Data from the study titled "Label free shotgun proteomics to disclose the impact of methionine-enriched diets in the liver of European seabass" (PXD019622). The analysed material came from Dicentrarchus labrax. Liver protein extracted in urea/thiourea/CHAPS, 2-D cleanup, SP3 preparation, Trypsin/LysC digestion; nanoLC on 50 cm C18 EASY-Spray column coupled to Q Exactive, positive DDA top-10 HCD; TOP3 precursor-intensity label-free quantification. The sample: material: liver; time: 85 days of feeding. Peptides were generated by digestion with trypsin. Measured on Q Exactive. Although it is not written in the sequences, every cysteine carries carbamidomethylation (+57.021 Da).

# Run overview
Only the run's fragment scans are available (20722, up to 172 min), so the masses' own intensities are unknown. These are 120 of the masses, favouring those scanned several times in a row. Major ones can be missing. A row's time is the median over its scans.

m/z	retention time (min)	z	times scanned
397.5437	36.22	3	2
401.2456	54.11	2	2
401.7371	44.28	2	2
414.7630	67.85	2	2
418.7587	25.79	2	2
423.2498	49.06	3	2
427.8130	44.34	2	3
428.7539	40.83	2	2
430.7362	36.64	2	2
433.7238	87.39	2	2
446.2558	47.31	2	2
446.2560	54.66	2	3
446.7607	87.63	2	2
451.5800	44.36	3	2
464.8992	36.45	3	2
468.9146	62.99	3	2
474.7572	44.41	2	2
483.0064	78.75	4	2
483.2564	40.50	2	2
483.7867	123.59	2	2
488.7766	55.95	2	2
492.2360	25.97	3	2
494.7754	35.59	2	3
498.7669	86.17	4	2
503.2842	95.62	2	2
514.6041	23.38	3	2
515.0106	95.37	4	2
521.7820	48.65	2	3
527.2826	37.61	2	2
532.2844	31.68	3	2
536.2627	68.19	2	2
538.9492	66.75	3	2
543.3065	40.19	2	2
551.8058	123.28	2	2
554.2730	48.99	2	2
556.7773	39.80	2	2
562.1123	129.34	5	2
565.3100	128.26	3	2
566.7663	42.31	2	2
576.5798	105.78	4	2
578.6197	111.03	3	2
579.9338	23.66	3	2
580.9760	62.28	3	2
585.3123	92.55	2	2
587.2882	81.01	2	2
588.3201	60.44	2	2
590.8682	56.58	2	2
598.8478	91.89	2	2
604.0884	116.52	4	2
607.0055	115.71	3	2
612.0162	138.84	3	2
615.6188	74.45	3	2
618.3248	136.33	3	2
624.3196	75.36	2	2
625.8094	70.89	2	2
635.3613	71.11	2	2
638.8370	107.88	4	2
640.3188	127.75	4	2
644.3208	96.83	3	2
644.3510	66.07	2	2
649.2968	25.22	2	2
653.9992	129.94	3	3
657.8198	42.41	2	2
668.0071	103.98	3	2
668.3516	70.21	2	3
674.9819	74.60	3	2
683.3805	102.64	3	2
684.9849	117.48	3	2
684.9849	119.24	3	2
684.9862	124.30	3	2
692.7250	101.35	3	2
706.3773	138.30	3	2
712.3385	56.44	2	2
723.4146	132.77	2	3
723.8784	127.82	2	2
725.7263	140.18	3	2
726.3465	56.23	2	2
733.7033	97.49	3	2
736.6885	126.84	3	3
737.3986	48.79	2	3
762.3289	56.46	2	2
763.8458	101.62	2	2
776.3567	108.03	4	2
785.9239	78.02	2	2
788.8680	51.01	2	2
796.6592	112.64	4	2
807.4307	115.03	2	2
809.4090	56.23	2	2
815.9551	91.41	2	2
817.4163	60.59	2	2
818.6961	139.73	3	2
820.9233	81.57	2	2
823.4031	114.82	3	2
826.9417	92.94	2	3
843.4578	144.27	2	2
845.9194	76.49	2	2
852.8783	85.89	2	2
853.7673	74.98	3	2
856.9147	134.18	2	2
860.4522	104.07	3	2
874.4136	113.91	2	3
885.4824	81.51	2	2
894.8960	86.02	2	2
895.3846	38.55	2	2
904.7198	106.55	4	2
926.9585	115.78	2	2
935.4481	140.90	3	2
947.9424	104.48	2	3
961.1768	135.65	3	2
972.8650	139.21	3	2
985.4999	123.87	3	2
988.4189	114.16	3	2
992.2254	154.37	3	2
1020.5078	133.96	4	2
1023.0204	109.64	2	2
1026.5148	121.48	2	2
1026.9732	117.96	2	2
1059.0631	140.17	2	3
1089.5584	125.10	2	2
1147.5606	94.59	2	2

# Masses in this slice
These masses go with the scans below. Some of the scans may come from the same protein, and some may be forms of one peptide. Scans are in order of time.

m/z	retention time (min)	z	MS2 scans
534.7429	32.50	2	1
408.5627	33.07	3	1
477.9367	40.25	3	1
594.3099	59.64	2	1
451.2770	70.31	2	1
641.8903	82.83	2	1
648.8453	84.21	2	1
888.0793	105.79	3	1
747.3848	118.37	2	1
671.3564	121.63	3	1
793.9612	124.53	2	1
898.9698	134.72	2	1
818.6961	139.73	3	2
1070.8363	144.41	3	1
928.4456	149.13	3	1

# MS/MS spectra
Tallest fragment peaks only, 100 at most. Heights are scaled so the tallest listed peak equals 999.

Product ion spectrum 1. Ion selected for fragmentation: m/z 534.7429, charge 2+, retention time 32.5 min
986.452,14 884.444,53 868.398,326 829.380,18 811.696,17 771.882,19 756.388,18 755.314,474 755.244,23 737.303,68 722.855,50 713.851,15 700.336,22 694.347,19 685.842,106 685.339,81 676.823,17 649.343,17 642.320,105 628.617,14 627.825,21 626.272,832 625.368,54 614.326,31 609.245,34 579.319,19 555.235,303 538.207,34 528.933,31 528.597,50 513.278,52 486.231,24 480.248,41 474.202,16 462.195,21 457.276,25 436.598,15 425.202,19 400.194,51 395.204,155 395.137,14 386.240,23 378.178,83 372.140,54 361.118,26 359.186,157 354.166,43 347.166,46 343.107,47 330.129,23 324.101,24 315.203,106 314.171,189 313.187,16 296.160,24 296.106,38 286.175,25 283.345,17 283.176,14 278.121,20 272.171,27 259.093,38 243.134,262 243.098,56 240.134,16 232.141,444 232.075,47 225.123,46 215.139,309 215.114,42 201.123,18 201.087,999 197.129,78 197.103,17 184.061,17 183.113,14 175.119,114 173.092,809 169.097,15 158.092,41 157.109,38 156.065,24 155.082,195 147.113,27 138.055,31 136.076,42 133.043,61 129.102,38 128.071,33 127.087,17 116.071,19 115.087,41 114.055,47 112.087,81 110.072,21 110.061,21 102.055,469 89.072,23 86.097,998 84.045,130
What each peak is: 175.119 y1 +R; 232.141 y2 +G; 395.204 y3 +Y; 555.235 y4 +C; 278.121 y4²⁺; 626.272 y5 +A; 755.314 y6 +E; 868.398 y7 +L; 201.087 b2 +AE; 314.171 b3 +L; 157.109 y1-H2O; 158.092 y1-NH3; 215.114 y2-NH3; 378.178 y3-NH3; 538.207 y4-NH3; 609.245 y5-NH3; 737.303 y6-H2O; 296.160 b3-H2O; 425.202 b4-H2O; 173.092 a2; 286.175 a3; 215.139 EL-CO internal; 225.123 EL-H2O internal; 232.075 AC internal; 243.134 EL internal; 296.106 CY-CO internal; 324.101 CY internal; 343.107 EAC-H2O internal; 361.118 EAC internal; 395.137 ACY internal; 474.202 LEAC internal; 84.045 imm(E-H2O); 86.097 imm(L/I); 102.055 imm(E); 112.087 imm(R-NH3); 133.043 imm(C(cam)); 136.076 imm(Y)
Putative peptide: AELEACYGR (99%)
Protein: Farnesyl pyrophosphate synthase (fdps, A0A8C4EZ64)

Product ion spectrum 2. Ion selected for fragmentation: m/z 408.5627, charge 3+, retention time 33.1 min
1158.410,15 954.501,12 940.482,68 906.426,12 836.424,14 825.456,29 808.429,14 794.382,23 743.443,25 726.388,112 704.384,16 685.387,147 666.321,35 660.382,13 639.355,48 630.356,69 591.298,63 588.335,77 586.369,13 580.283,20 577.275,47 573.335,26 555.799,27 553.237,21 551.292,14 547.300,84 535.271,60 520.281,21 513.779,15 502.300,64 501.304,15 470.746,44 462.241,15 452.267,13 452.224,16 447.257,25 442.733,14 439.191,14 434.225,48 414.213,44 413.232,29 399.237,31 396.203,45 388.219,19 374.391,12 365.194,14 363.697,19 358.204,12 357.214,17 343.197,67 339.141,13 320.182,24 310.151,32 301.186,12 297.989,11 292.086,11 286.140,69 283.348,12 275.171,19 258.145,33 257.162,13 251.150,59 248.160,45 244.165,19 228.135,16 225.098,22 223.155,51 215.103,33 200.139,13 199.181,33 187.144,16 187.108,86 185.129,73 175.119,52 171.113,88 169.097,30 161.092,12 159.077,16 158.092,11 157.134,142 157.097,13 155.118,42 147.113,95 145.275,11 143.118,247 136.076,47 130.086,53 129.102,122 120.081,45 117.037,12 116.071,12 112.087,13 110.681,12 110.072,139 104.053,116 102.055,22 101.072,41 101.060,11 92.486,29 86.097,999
What each peak is: 147.113 y1 +K; 275.171 y2 +Q; 502.300 y4 +NL; 639.355 y5 +H; 320.182 y5²⁺; 726.388 y6 +S; 363.697 y6²⁺; 825.456 y7 +V; 413.232 y7²⁺; 940.482 y8 +D; 470.746 y8²⁺; 520.281 y9²⁺ +V; 555.799 y10²⁺ +A; 185.129 b2 +IA; 836.424 b8; 129.102 y1-H2O; 130.086 y1-NH3; 257.162 y2-H2O; 258.145 y2-NH3; 808.429 y7-NH3; 157.134 a2; 143.118 AV-CO internal; 169.097 VS-H2O internal; 171.113 AV internal; 187.108 VS internal; 200.139 NL-CO internal; 215.103 VD internal; 225.098 SH internal; 228.135 NL internal; 286.140 AVD internal; 339.141 SHN internal; 365.194 HNL internal; 439.191 DVSH internal; 452.224 SHNL internal; 86.097 imm(L/I); 101.072 imm(Q); 110.072 imm(H)
Putative peptide: IAVDVSHNLQK (99%)
Protein: Serpin H1 (serpinh1b, A0A8C4E9L8)

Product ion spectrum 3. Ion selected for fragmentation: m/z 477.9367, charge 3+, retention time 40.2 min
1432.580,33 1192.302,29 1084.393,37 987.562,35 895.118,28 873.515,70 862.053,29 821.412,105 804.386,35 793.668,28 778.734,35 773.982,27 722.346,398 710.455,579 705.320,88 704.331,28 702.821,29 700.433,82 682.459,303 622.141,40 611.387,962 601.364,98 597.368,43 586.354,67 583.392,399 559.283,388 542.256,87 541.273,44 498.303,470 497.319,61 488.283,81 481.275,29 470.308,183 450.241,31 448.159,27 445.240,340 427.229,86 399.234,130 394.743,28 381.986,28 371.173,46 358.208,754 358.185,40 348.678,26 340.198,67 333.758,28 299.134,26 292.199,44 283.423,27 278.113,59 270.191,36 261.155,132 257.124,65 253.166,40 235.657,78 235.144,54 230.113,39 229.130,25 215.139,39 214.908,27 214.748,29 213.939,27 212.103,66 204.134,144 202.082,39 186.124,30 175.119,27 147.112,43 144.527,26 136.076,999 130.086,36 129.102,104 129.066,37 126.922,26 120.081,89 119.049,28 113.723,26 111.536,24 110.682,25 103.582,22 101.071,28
What each peak is: 147.112 y1 +K; 204.134 y2 +G; 261.155 y3 +G; 358.208 y4 +P; 445.240 y5 +S; 559.283 y6 +N; 722.346 y7 +Y; 821.412 y8 +V; 270.191 b2 +LR; 399.234 b3 +E; 498.303 b4 +V; 611.387 b5 +L; 710.455 b6 +V; 873.515 b7 +Y; 987.562 b8 +N; 129.102 y1-H2O; 130.086 y1-NH3; 186.124 y2-H2O; 340.198 y4-H2O; 427.229 y5-H2O; 541.273 y6-H2O; 542.256 y6-NH3; 704.331 y7-H2O; 705.320 y7-NH3; 804.386 y8-NH3; 253.166 b2-NH3; 481.275 b4-NH3; 470.308 a4; 583.392 a5; 682.459 a6; 202.082 NS internal; 212.103 PGG internal; 278.113 YN internal; 299.134 NSP internal; 136.076 imm(Y)
Putative peptide: LREVLVYNSPGGK (99%)
Protein: Farnesyl pyrophosphate synthase (fdps, A0A8C4EZ64)
Apparently also in the isolation window: AGQVIAEIR/2 at m/z 478.78, with 129.066 b2; 175.119 y1; 257.124 b3; 488.283 y4; 601.364 y5; 700.433 y6

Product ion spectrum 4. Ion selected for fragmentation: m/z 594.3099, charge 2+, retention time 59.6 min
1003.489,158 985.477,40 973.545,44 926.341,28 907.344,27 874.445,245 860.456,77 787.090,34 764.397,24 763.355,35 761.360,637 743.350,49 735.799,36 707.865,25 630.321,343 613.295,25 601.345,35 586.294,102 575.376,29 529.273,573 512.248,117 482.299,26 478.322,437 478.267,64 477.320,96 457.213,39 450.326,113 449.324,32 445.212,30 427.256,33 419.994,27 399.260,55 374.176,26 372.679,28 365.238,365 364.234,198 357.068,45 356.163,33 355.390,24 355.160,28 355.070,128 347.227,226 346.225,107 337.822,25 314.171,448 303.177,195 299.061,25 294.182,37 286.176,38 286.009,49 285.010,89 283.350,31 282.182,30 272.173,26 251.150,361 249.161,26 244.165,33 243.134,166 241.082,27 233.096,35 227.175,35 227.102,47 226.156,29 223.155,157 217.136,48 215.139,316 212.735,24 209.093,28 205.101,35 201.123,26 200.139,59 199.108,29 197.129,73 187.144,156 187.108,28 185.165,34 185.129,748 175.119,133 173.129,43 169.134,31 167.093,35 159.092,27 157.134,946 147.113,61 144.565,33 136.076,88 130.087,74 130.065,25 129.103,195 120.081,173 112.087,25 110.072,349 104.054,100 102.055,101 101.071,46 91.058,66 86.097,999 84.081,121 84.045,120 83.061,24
What each peak is: 175.119 y1 +R; 303.177 y2 +Q; 529.273 y4 +PE; 630.321 y5 +T; 761.360 y6 +M; 874.445 y7 +I; 1003.489 y8 +E; 185.129 b2 +AL; 314.171 b3 +E; 427.256 b4 +I; 512.248 y4-NH3; 613.295 y5-NH3; 743.350 y6-H2O; 985.477 y8-H2O; 157.134 a2; 286.176 a3; 399.260 a4; 199.108 TP internal; 205.101 MT-CO internal; 209.093 PE-H2O internal; 215.139 LE-CO internal; 227.102 PE internal; 233.096 MT internal; 243.134 LE internal; 355.160 PEQ internal; 356.163 EIM-H2O internal; 374.176 EIM internal; 84.045 imm(E-H2O); 86.097 imm(L/I); 101.071 imm(Q); 102.055 imm(E); 104.054 imm(M); 112.087 imm(R-NH3)
Putative peptide: ALEIMTPEQR (99%)
Protein: Farnesyl pyrophosphate synthase (fdps, A0A8C4EZ64)

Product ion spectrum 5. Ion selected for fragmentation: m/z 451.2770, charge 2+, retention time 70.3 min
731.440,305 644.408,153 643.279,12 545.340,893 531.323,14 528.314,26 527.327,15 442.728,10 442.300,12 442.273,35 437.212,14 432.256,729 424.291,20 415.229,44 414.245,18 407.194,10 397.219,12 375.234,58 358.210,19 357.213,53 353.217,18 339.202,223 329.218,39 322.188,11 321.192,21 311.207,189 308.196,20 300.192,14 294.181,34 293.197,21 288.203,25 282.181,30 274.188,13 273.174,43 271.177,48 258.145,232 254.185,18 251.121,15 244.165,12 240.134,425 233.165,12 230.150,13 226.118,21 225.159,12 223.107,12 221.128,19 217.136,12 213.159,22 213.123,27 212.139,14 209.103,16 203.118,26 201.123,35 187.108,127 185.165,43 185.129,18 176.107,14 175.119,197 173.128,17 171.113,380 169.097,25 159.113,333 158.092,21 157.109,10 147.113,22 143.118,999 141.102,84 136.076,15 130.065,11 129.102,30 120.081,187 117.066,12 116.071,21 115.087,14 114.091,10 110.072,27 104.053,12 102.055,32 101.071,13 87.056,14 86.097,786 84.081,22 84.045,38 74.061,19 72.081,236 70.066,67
What each peak is: 175.119 y1 +R; 288.203 y2 +L; 375.234 y3 +S; 432.256 y4 +G; 545.340 y5 +I; 273.174 y5²⁺; 644.408 y6 +V; 731.440 y7 +S; 171.113 b2 +GL; 258.145 b3 +S; 357.213 b4 +V; 157.109 y1-H2O; 158.092 y1-NH3; 271.177 y2-NH3; 358.210 y3-NH3; 414.245 y4-H2O; 415.229 y4-NH3; 528.314 y5-NH3; 240.134 b3-H2O; 339.202 b4-H2O; 143.118 a2; 230.150 a3; 329.218 a4; 442.273 prec-H2O²⁺; 159.113 SV-CO internal; 169.097 SV-H2O internal; 173.128 LS-CO internal; 185.165 VI-CO internal; 187.108 SV internal; 201.123 LS internal; 213.159 VI internal; 282.181 LSV-H2O internal; 300.192 LSV internal; 72.081 imm(V); 86.097 imm(L/I)
Putative peptide: GLSVIGSLR (99%)
Protein: Farnesyl pyrophosphate synthase (fdps, A0A8C4EZ64)

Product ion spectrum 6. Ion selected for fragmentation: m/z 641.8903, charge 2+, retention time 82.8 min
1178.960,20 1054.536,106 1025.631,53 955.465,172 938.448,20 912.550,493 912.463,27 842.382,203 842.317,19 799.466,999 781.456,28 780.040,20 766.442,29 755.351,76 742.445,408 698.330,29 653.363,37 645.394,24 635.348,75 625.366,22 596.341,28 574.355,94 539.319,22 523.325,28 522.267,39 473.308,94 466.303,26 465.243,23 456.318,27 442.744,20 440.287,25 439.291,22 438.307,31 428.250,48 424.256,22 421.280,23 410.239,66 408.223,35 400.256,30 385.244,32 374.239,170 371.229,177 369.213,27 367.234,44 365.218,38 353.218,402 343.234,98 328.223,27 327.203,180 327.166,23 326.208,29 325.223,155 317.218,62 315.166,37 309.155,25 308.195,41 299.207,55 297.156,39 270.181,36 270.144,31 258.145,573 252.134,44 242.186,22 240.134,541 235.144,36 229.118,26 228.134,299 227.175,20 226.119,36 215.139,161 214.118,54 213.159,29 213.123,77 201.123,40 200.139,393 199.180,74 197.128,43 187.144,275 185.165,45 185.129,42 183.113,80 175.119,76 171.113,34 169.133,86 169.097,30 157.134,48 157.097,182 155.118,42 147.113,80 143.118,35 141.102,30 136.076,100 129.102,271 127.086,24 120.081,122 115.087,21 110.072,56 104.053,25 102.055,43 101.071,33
What each peak is: none made
Putative peptide: unassigned
Several fragments fit a peptide of similar m/z: NIVLSGGSTMFR/2 at m/z 641.34, with 175.119 y1; 228.134 b2; 327.203 b3; 440.287 b4; 698.330 y6; 755.351 y7; 842.382 y8; 955.465 y9; 1054.536 y10

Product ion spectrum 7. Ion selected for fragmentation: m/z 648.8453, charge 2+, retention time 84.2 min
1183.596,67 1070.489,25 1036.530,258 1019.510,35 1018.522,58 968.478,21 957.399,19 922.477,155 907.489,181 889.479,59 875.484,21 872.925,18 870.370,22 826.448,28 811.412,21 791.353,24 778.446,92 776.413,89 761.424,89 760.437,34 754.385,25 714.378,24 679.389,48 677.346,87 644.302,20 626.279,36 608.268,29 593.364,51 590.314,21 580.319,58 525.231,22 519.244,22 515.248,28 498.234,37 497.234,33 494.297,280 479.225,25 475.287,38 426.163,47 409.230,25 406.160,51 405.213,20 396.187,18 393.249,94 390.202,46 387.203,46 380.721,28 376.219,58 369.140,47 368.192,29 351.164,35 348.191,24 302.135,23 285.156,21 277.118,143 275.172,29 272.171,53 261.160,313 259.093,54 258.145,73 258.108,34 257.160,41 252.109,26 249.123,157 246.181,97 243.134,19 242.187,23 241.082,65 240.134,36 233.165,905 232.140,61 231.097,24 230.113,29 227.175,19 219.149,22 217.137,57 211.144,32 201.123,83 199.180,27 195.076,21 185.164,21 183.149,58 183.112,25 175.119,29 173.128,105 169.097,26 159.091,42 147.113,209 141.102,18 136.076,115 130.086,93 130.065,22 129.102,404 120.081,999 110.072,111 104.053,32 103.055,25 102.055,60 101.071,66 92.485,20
What each peak is: 147.113 y1 +K; 246.181 y2 +V; 393.249 y3 +F; 494.297 y4 +T; 593.364 y5 +V; 778.446 y7 +QG; 907.489 y8 +E; 1036.530 y9 +E; 1183.596 y10 +F; 261.160 b2 +LF; 390.202 b3 +E; 519.244 b4 +E; 129.102 y1-H2O; 130.086 y1-NH3; 376.219 y3-NH3; 760.437 y7-H2O; 761.424 y7-NH3; 380.721 y7-H2O²⁺; 889.479 y8-H2O; 1018.522 y9-H2O; 1019.510 y9-NH3; 233.165 a2; 173.128 VT-CO internal; 183.112 VT-H2O internal; 201.123 VT internal; 230.113 EQ-CO internal; 231.097 EE-CO internal; 240.134 GVT-H2O internal; 241.082 EE-H2O internal; 249.123 TF internal; 258.108 EQ internal; 258.145 GVT internal; 259.093 EE internal; 277.118 FE internal; 285.156 QGV internal; 348.191 VTF internal; 405.213 GVTF internal; 406.160 FEE internal; 101.071 imm(Q); 102.055 imm(E); 120.081 imm(F)
Putative peptide: LFEEQGVTFVK (99%)
Protein: Lactoylglutathione lyase (LOC127352050, A0A8C4H2L1)

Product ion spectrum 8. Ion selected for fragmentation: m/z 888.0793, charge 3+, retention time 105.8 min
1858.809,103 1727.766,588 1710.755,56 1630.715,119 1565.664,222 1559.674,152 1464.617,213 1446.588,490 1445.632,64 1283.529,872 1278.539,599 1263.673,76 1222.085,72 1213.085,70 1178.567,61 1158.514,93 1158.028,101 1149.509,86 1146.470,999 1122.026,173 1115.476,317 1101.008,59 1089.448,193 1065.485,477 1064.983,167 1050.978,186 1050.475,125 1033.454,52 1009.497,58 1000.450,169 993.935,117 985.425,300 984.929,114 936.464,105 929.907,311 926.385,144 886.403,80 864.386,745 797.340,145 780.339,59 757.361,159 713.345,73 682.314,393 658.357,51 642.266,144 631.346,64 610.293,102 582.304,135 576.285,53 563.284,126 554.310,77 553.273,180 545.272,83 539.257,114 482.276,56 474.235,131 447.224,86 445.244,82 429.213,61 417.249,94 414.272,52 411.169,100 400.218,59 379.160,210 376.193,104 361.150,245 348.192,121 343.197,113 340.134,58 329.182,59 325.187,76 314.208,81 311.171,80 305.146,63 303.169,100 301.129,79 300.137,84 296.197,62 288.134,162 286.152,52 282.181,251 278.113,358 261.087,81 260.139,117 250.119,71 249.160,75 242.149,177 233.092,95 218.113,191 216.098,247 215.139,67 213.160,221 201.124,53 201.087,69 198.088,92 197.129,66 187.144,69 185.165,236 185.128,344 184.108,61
What each peak is: 553.273 y4; 682.314 y5 +E; 797.340 y6 +D; 926.385 y7 +E; 1089.448 y8 +Y; 1146.470 y9 +G; 1283.529 y10 +H; 642.266 y10²⁺; 1446.588 y11 +Y; 1559.674 y12 +L; 780.339 y12²⁺; 1630.715 y13 +A; 1727.766 y14 +P; 864.386 y14²⁺; 1858.809 y15 +M; 929.907 y15²⁺; 993.935 y16²⁺ +Q; 1050.475 y17²⁺ +L; 1101.008 y18²⁺ +T; 1158.028 y19²⁺ +N; 185.128 b2 +AL; 348.192 b3 +Y; 563.284 b5 +NT; 286.152 y2-NH3; 984.929 y16-H2O²⁺; 985.425 y16-NH3²⁺; 1149.509 y19-NH3²⁺; 545.272 b5-H2O; 658.357 b6-H2O; 187.144 TL-CO internal; 197.129 TL-H2O internal; 198.088 NT-H2O internal; 215.139 TL internal; 216.098 NT internal; 242.149 LQ internal; 250.119 YN-CO internal; 278.113 YN internal; 282.181 PAL internal; 300.137 MPA internal; 301.129 YH internal; 311.171 NTL-H2O internal; 325.187 TLQ-H2O internal; 329.182 NTL internal; 343.197 TLQ internal; 361.150 YNT-H2O internal; 379.160 YNT internal; 445.244 PALY internal; 474.235 TLQM internal; 582.304 PALYH internal; 1050.978 y17²⁺ isotope
Putative peptide: ALYNTLQMPALYHGYEDESYQR (99%)
Protein: Farnesyl pyrophosphate synthase (fdps, A0A8C4EZ64)

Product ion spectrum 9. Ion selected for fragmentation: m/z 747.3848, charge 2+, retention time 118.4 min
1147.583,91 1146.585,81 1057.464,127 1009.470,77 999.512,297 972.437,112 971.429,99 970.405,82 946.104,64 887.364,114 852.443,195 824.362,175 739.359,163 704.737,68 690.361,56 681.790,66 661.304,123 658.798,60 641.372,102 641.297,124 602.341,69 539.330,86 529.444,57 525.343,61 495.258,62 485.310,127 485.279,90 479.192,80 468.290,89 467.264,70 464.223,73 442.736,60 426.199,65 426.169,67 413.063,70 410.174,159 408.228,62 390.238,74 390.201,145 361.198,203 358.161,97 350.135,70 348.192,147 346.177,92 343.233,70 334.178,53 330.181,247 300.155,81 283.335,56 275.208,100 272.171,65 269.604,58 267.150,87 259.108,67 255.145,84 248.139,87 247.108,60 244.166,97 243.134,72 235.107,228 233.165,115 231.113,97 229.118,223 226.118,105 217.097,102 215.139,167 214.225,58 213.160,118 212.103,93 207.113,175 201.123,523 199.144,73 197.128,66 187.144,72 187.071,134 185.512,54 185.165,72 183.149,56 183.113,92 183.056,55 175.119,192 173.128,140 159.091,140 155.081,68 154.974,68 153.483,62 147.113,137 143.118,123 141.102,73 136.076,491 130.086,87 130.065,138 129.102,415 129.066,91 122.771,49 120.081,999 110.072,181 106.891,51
What each peak is: 147.113 y1 +K; 275.208 y2 +K; 390.238 y3 +D; 739.359 y6 +GYE; 852.443 y7 +L; 999.512 y8 +F; 1146.585 y9 +F; 235.107 b2 +FS; 348.192 b3 +L; 495.258 b4 +F; 129.102 y1-H2O; 130.086 y1-NH3; 217.097 b2-H2O; 330.181 b3-H2O; 207.113 a2; 467.264 a4; 334.178 LGY internal; 350.135 GYE internal; 408.228 LFF internal; 120.081 imm(F); 136.076 imm(Y); 1147.583 y9 isotope
Putative peptide: FSLFFLGYEDKK (99%)
Protein: Lactoylglutathione lyase (LOC127352050, A0A8C4H2L1)

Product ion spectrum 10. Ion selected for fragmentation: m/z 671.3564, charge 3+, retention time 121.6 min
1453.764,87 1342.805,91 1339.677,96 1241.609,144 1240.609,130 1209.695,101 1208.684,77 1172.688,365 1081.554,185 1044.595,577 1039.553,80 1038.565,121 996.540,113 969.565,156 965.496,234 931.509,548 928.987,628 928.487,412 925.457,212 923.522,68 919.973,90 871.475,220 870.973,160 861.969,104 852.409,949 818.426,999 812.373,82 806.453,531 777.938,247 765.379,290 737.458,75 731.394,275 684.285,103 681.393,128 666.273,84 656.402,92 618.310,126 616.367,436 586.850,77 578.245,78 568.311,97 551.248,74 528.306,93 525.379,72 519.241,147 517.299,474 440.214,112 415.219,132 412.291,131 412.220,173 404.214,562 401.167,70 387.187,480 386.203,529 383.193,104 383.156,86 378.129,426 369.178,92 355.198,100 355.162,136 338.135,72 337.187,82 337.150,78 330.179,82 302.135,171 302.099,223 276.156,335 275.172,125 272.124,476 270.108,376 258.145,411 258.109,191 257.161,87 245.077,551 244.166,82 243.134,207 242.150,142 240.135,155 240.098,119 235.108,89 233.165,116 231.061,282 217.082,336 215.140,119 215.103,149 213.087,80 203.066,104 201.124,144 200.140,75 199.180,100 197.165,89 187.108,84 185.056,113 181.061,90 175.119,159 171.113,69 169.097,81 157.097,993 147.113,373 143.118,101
What each peak is: 147.113 y1 +K; 276.156 y2 +E; 404.214 y3 +Q; 517.299 y4 +I; 616.367 y5 +V; 731.394 y6 +D; 818.426 y7 +S; 931.509 y8 +I; 1044.595 y9 +L; 1172.688 y10 +K; 586.850 y10²⁺; 1342.805 y12 +GL; 777.938 y14²⁺ +PD; 806.453 y15²⁺ +G; 870.973 y16²⁺ +E; 928.487 y17²⁺ +D; 157.097 b2 +GV; 272.124 b3 +D; 401.167 b4 +E; 1081.554 b11; 258.145 y2-H2O; 386.203 y3-H2O; 387.187 y3-NH3; 861.969 y16-H2O²⁺; 919.973 y17-NH3²⁺; 383.156 b4-H2O; 143.118 GL-CO internal; 171.113 GL internal; 185.056 SD-H2O internal; 187.108 VD-CO internal; 201.124 IS internal; 203.066 SD internal; 213.087 PD internal; 215.103 VD internal; 217.082 DE-CO internal; 240.098 QE-H2O internal; 242.150 IQ internal; 245.077 DE internal; 258.109 QE internal; 270.108 GPD internal; 302.099 DEG internal; 302.135 SDV internal; 383.193 PDGL internal; 412.291 GLKL internal; 415.219 ISDV internal; 871.475 y16²⁺ isotope; 928.987 y17²⁺ isotope
Putative peptide: GVDEGPDGLKLISDVIQEK (99%)
Protein: Glycerol-3-phosphate dehydrogenase [NAD(+)] (LOC127376786, A0A8C4IJD5)
Apparently also in the isolation window: DDFLSFVDEQK/2 at m/z 671.81, with 231.061 b2; 275.172 y2; 378.129 b3; 519.241 y4; 578.245 b5; 618.310 y5; 765.379 y6; 852.409 y7; 965.496 y8

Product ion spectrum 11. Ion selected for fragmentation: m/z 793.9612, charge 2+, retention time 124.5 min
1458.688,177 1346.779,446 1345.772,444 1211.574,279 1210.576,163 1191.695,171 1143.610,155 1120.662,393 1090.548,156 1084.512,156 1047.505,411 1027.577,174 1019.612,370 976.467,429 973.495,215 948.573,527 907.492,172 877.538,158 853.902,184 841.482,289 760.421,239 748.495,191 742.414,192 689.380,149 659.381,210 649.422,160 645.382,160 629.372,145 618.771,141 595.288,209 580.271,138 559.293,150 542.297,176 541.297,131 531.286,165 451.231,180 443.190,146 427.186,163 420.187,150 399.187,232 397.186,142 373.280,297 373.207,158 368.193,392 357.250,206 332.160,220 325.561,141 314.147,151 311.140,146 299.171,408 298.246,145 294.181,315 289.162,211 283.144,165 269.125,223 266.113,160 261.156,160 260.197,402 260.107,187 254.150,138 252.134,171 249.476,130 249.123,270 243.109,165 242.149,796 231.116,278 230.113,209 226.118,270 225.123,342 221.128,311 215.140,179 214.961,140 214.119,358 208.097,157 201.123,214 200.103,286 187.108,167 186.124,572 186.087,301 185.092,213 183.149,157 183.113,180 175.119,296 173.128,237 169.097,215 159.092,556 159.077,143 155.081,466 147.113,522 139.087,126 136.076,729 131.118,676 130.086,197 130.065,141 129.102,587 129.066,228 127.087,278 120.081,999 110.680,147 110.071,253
What each peak is: 147.113 y1 +K; 260.197 y2 +L; 373.280 y3 +I; 649.422 y5 +YL; 748.495 y6 +V; 877.538 y7 +E; 948.573 y8 +A; 1019.612 y9 +A; 1120.662 y10 +T; 1191.695 y11 +A; 1345.772 y13 +GP; 242.149 b2 +LQ; 299.171 b3 +G; 129.102 y1-H2O; 130.086 y1-NH3; 225.123 b2-NH3; 226.118 GPA internal; 136.076 imm(Y); 1346.779 y13 isotope
Putative peptide: LQGPATAAEVYLILK (99%)
Protein: Glycerol-3-phosphate dehydrogenase [NAD(+)] (LOC127376786, A0A8C4IJD5)

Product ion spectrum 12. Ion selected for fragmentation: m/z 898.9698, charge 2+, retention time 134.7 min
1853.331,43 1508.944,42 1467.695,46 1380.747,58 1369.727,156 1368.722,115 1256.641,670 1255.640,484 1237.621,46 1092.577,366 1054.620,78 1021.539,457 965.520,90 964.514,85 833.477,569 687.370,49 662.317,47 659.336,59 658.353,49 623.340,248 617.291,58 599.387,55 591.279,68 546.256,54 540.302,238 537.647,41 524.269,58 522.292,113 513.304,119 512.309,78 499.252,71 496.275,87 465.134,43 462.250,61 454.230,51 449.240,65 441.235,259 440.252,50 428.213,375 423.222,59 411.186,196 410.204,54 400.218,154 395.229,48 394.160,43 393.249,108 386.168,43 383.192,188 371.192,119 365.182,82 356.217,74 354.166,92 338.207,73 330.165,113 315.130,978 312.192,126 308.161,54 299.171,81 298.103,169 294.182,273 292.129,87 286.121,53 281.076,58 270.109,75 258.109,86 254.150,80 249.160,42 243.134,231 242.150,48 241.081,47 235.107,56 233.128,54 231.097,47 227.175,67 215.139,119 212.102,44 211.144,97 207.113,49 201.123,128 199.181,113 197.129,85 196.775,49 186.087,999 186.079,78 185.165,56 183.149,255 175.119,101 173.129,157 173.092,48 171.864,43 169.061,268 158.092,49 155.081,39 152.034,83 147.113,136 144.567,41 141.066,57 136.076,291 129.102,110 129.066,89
What each peak is: none made
Putative peptide: unidentified

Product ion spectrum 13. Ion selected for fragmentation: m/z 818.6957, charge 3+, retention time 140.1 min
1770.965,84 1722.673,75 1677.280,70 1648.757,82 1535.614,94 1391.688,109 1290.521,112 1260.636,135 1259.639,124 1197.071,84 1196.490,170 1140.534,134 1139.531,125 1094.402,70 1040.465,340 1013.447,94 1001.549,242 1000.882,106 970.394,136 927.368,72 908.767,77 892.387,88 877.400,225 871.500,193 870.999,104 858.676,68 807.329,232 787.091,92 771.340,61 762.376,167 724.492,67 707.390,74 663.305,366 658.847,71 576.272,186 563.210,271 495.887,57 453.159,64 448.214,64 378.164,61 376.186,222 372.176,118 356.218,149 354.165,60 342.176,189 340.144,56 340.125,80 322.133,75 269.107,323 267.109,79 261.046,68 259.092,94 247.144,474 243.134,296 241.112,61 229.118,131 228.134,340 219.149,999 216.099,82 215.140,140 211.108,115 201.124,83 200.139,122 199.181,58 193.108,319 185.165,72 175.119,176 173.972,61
What each peak is: none made
Putative peptide: no reliable match

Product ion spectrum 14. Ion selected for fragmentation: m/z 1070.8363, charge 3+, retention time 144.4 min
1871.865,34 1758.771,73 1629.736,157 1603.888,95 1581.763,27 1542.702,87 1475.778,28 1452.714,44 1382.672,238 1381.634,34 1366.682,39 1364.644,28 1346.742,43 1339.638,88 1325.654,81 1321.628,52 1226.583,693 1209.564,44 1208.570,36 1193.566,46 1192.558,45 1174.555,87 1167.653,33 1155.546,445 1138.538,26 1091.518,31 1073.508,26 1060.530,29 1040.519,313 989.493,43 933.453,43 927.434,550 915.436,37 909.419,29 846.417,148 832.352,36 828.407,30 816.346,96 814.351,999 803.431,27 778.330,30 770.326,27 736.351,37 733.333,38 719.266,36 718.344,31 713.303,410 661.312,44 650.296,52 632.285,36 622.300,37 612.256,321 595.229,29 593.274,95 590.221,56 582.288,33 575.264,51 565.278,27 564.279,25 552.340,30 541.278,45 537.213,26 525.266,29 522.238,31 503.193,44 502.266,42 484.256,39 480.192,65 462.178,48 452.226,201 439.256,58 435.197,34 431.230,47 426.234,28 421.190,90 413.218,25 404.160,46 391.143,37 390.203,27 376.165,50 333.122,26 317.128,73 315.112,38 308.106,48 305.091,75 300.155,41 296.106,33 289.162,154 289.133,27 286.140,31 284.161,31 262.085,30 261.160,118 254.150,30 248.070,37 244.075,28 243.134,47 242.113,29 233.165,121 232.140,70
What each peak is: 232.140 y2 +GR; 289.162 y3 +G; 452.226 y4 +Y; 612.256 y5 +C; 713.303 y6 +T; 814.351 y7 +T; 927.434 y8 +I; 1040.519 y9 +L; 1155.546 y10 +D; 1226.583 y11 +A; 1325.654 y12 +V; 1382.672 y13 +G; 1542.702 y14 +C; 1629.736 y15 +S; 1758.771 y16 +E; 1871.865 y17 +L; 261.160 b2 +IF; 421.190 b3 +C; 522.238 b4 +T; 593.274 b5 +A; 650.296 b6 +G; 846.417 b8 +PV; 933.453 b9 +S; 1091.518 b11 +SA; 1192.558 b12 +T; 1339.638 b13 +F; 1452.714 b14 +L; 1581.763 b15 +E; 435.197 y4-NH3; 595.229 y5-NH3; 909.419 y8-H2O; 1208.570 y11-H2O; 1209.564 y11-NH3; 575.264 b5-H2O; 632.285 b6-H2O; 828.407 b8-H2O; 915.436 b9-H2O; 1073.508 b11-H2O; 1174.555 b12-H2O; 1321.628 b13-H2O; 233.165 a2; 565.278 a5; 622.300 a6; 243.134 LE internal; 244.075 CT-H2O internal; 248.070 SC internal; 254.150 GPV internal; 262.085 CT internal; 284.161 PVS internal; 286.140 VAD internal; 300.155 ADL internal; 305.091 SCG internal; 308.106 FC internal; 315.112 CTA-H2O internal; 317.128 CGV internal; 333.122 CTA internal; 390.203 FLE internal; 404.160 SCGV internal; 480.192 FCTA internal; 1193.566 b12 isotope
Putative peptide: IFCTAGPVSSATFLESCGVADLITTCYGGR (99%)
Protein: Glycerol-3-phosphate dehydrogenase [NAD(+)] (LOC127376786, A0A8C4IJD5)

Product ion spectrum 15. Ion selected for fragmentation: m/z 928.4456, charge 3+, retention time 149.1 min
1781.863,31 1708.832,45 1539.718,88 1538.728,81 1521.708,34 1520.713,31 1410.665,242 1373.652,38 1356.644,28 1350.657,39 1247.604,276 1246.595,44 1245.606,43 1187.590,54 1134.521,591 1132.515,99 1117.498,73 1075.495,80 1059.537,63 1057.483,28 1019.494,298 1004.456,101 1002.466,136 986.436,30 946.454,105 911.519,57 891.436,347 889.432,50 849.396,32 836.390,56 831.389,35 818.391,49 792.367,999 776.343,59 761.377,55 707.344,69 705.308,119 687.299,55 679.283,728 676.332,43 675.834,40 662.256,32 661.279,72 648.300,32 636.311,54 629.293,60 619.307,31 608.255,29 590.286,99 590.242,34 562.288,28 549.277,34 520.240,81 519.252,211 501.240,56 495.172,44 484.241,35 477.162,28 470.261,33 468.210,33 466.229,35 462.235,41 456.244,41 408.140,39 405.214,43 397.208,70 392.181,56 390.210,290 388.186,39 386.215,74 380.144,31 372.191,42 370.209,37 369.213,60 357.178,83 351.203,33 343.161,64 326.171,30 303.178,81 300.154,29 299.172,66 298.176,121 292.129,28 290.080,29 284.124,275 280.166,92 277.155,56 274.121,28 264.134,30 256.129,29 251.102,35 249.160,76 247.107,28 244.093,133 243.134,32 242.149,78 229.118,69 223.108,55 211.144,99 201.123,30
What each peak is: 303.178 y2 +QR; 390.210 y3 +S; 519.252 y4 +E; 679.283 y5 +C; 792.367 y6 +L; 891.436 y7 +V; 1019.494 y8 +Q; 1134.521 y9 +D; 1247.604 y10 +L; 1410.665 y11 +Y; 1538.728 y12 +Q; 1708.832 y14 +GL; 284.124 b3 +DAP; 397.208 b4 +I; 484.241 b5 +S; 776.343 b7 +YE; 1004.456 b9 +DL; 1075.495 b10 +A; 1132.515 b11 +G; 1245.606 b12 +L; 1373.652 b13 +Q; 501.240 y4-H2O; 661.279 y5-H2O; 662.256 y5-NH3; 1002.466 y8-NH3; 1117.498 y9-NH3; 1520.713 y12-H2O; 1521.708 y12-NH3; 466.229 b5-H2O; 629.293 b6-H2O; 1057.483 b10-H2O; 256.129 a3; 369.213 a4; 456.244 a5; 201.123 IS internal; 211.144 PI internal; 223.108 SY-CO internal; 229.118 DL internal; 242.149 LQ internal; 244.093 DQ internal; 249.160 YL-CO internal; 251.102 SY internal; 264.134 QY-CO internal; 274.121 LC internal; 277.155 YL internal; 280.166 PIS-H2O internal; 290.080 CE internal; 292.129 QY internal; 298.176 PIS internal; 299.172 GLQ internal; 300.154 DLA internal; 343.161 DQV internal; 357.178 LDQ internal; 370.209 AGLQ internal; 380.144 SYE internal; 392.181 YLD internal; 405.214 LQY internal; 408.140 YED internal; 462.235 GLQY internal; 495.172 SYED internal; 520.240 QYLD internal; 590.286 PISYE internal; 705.308 PISYED internal
Putative peptide: DAPISYEDLAGLQYLDQVLCESQR (99%)
Protein: unspecific monooxygenase (LOC127373922, A0A8C4EJG5)

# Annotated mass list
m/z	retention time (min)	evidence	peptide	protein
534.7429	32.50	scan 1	AELEACYGR	fdps
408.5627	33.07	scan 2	IAVDVSHNLQK	serpinh1b
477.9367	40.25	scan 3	LREVLVYNSPGGK	fdps
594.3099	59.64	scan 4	ALEIMTPEQR	fdps
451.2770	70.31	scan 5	GLSVIGSLR	fdps
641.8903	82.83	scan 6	unassigned	-
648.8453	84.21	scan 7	LFEEQGVTFVK	Lactoylglutathione lyase (A0A8C4H2L1)
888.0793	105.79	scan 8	ALYNTLQMPALYHGYEDESYQR	fdps
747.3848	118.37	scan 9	FSLFFLGYEDKK	Lactoylglutathione lyase (A0A8C4H2L1)
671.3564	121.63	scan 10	GVDEGPDGLKLISDVIQEK	Glycerol-3-phosphate dehydrogenase [NAD(+)] (A0A8C4IJD5)
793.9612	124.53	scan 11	LQGPATAAEVYLILK	Glycerol-3-phosphate dehydrogenase [NAD(+)] (A0A8C4IJD5)
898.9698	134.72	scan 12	unassigned	-
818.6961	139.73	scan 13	unassigned	-
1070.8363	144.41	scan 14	IFCTAGPVSSATFLESCGVADLITTCYGGR	Glycerol-3-phosphate dehydrogenase [NAD(+)] (A0A8C4IJD5)
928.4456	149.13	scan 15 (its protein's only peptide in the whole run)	DAPISYEDLAGLQYLDQVLCESQR	unspecific monooxygenase (A0A8C4EJG5) (rests on one peptide)

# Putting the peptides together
- Scans 1, 3, 4, 5 and 8: 5 peptides of Farnesyl pyrophosphate synthase (fdps, A0A8C4EZ64). These scans cover residues 50-62, 66-74, 279-297 and 308-329 of its 358 residues.
- Scans 7 and 9: 2 peptides of Lactoylglutathione lyase (LOC127352050, A0A8C4H2L1). These scans cover residues 115-126 and 188-198 of its 232 residues.
- Scans 10, 11 and 14: 3 peptides of Glycerol-3-phosphate dehydrogenase [NAD(+)] (LOC127376786, A0A8C4IJD5). These scans cover residues 133-151, 253-282 and 310-324 of its 362 residues.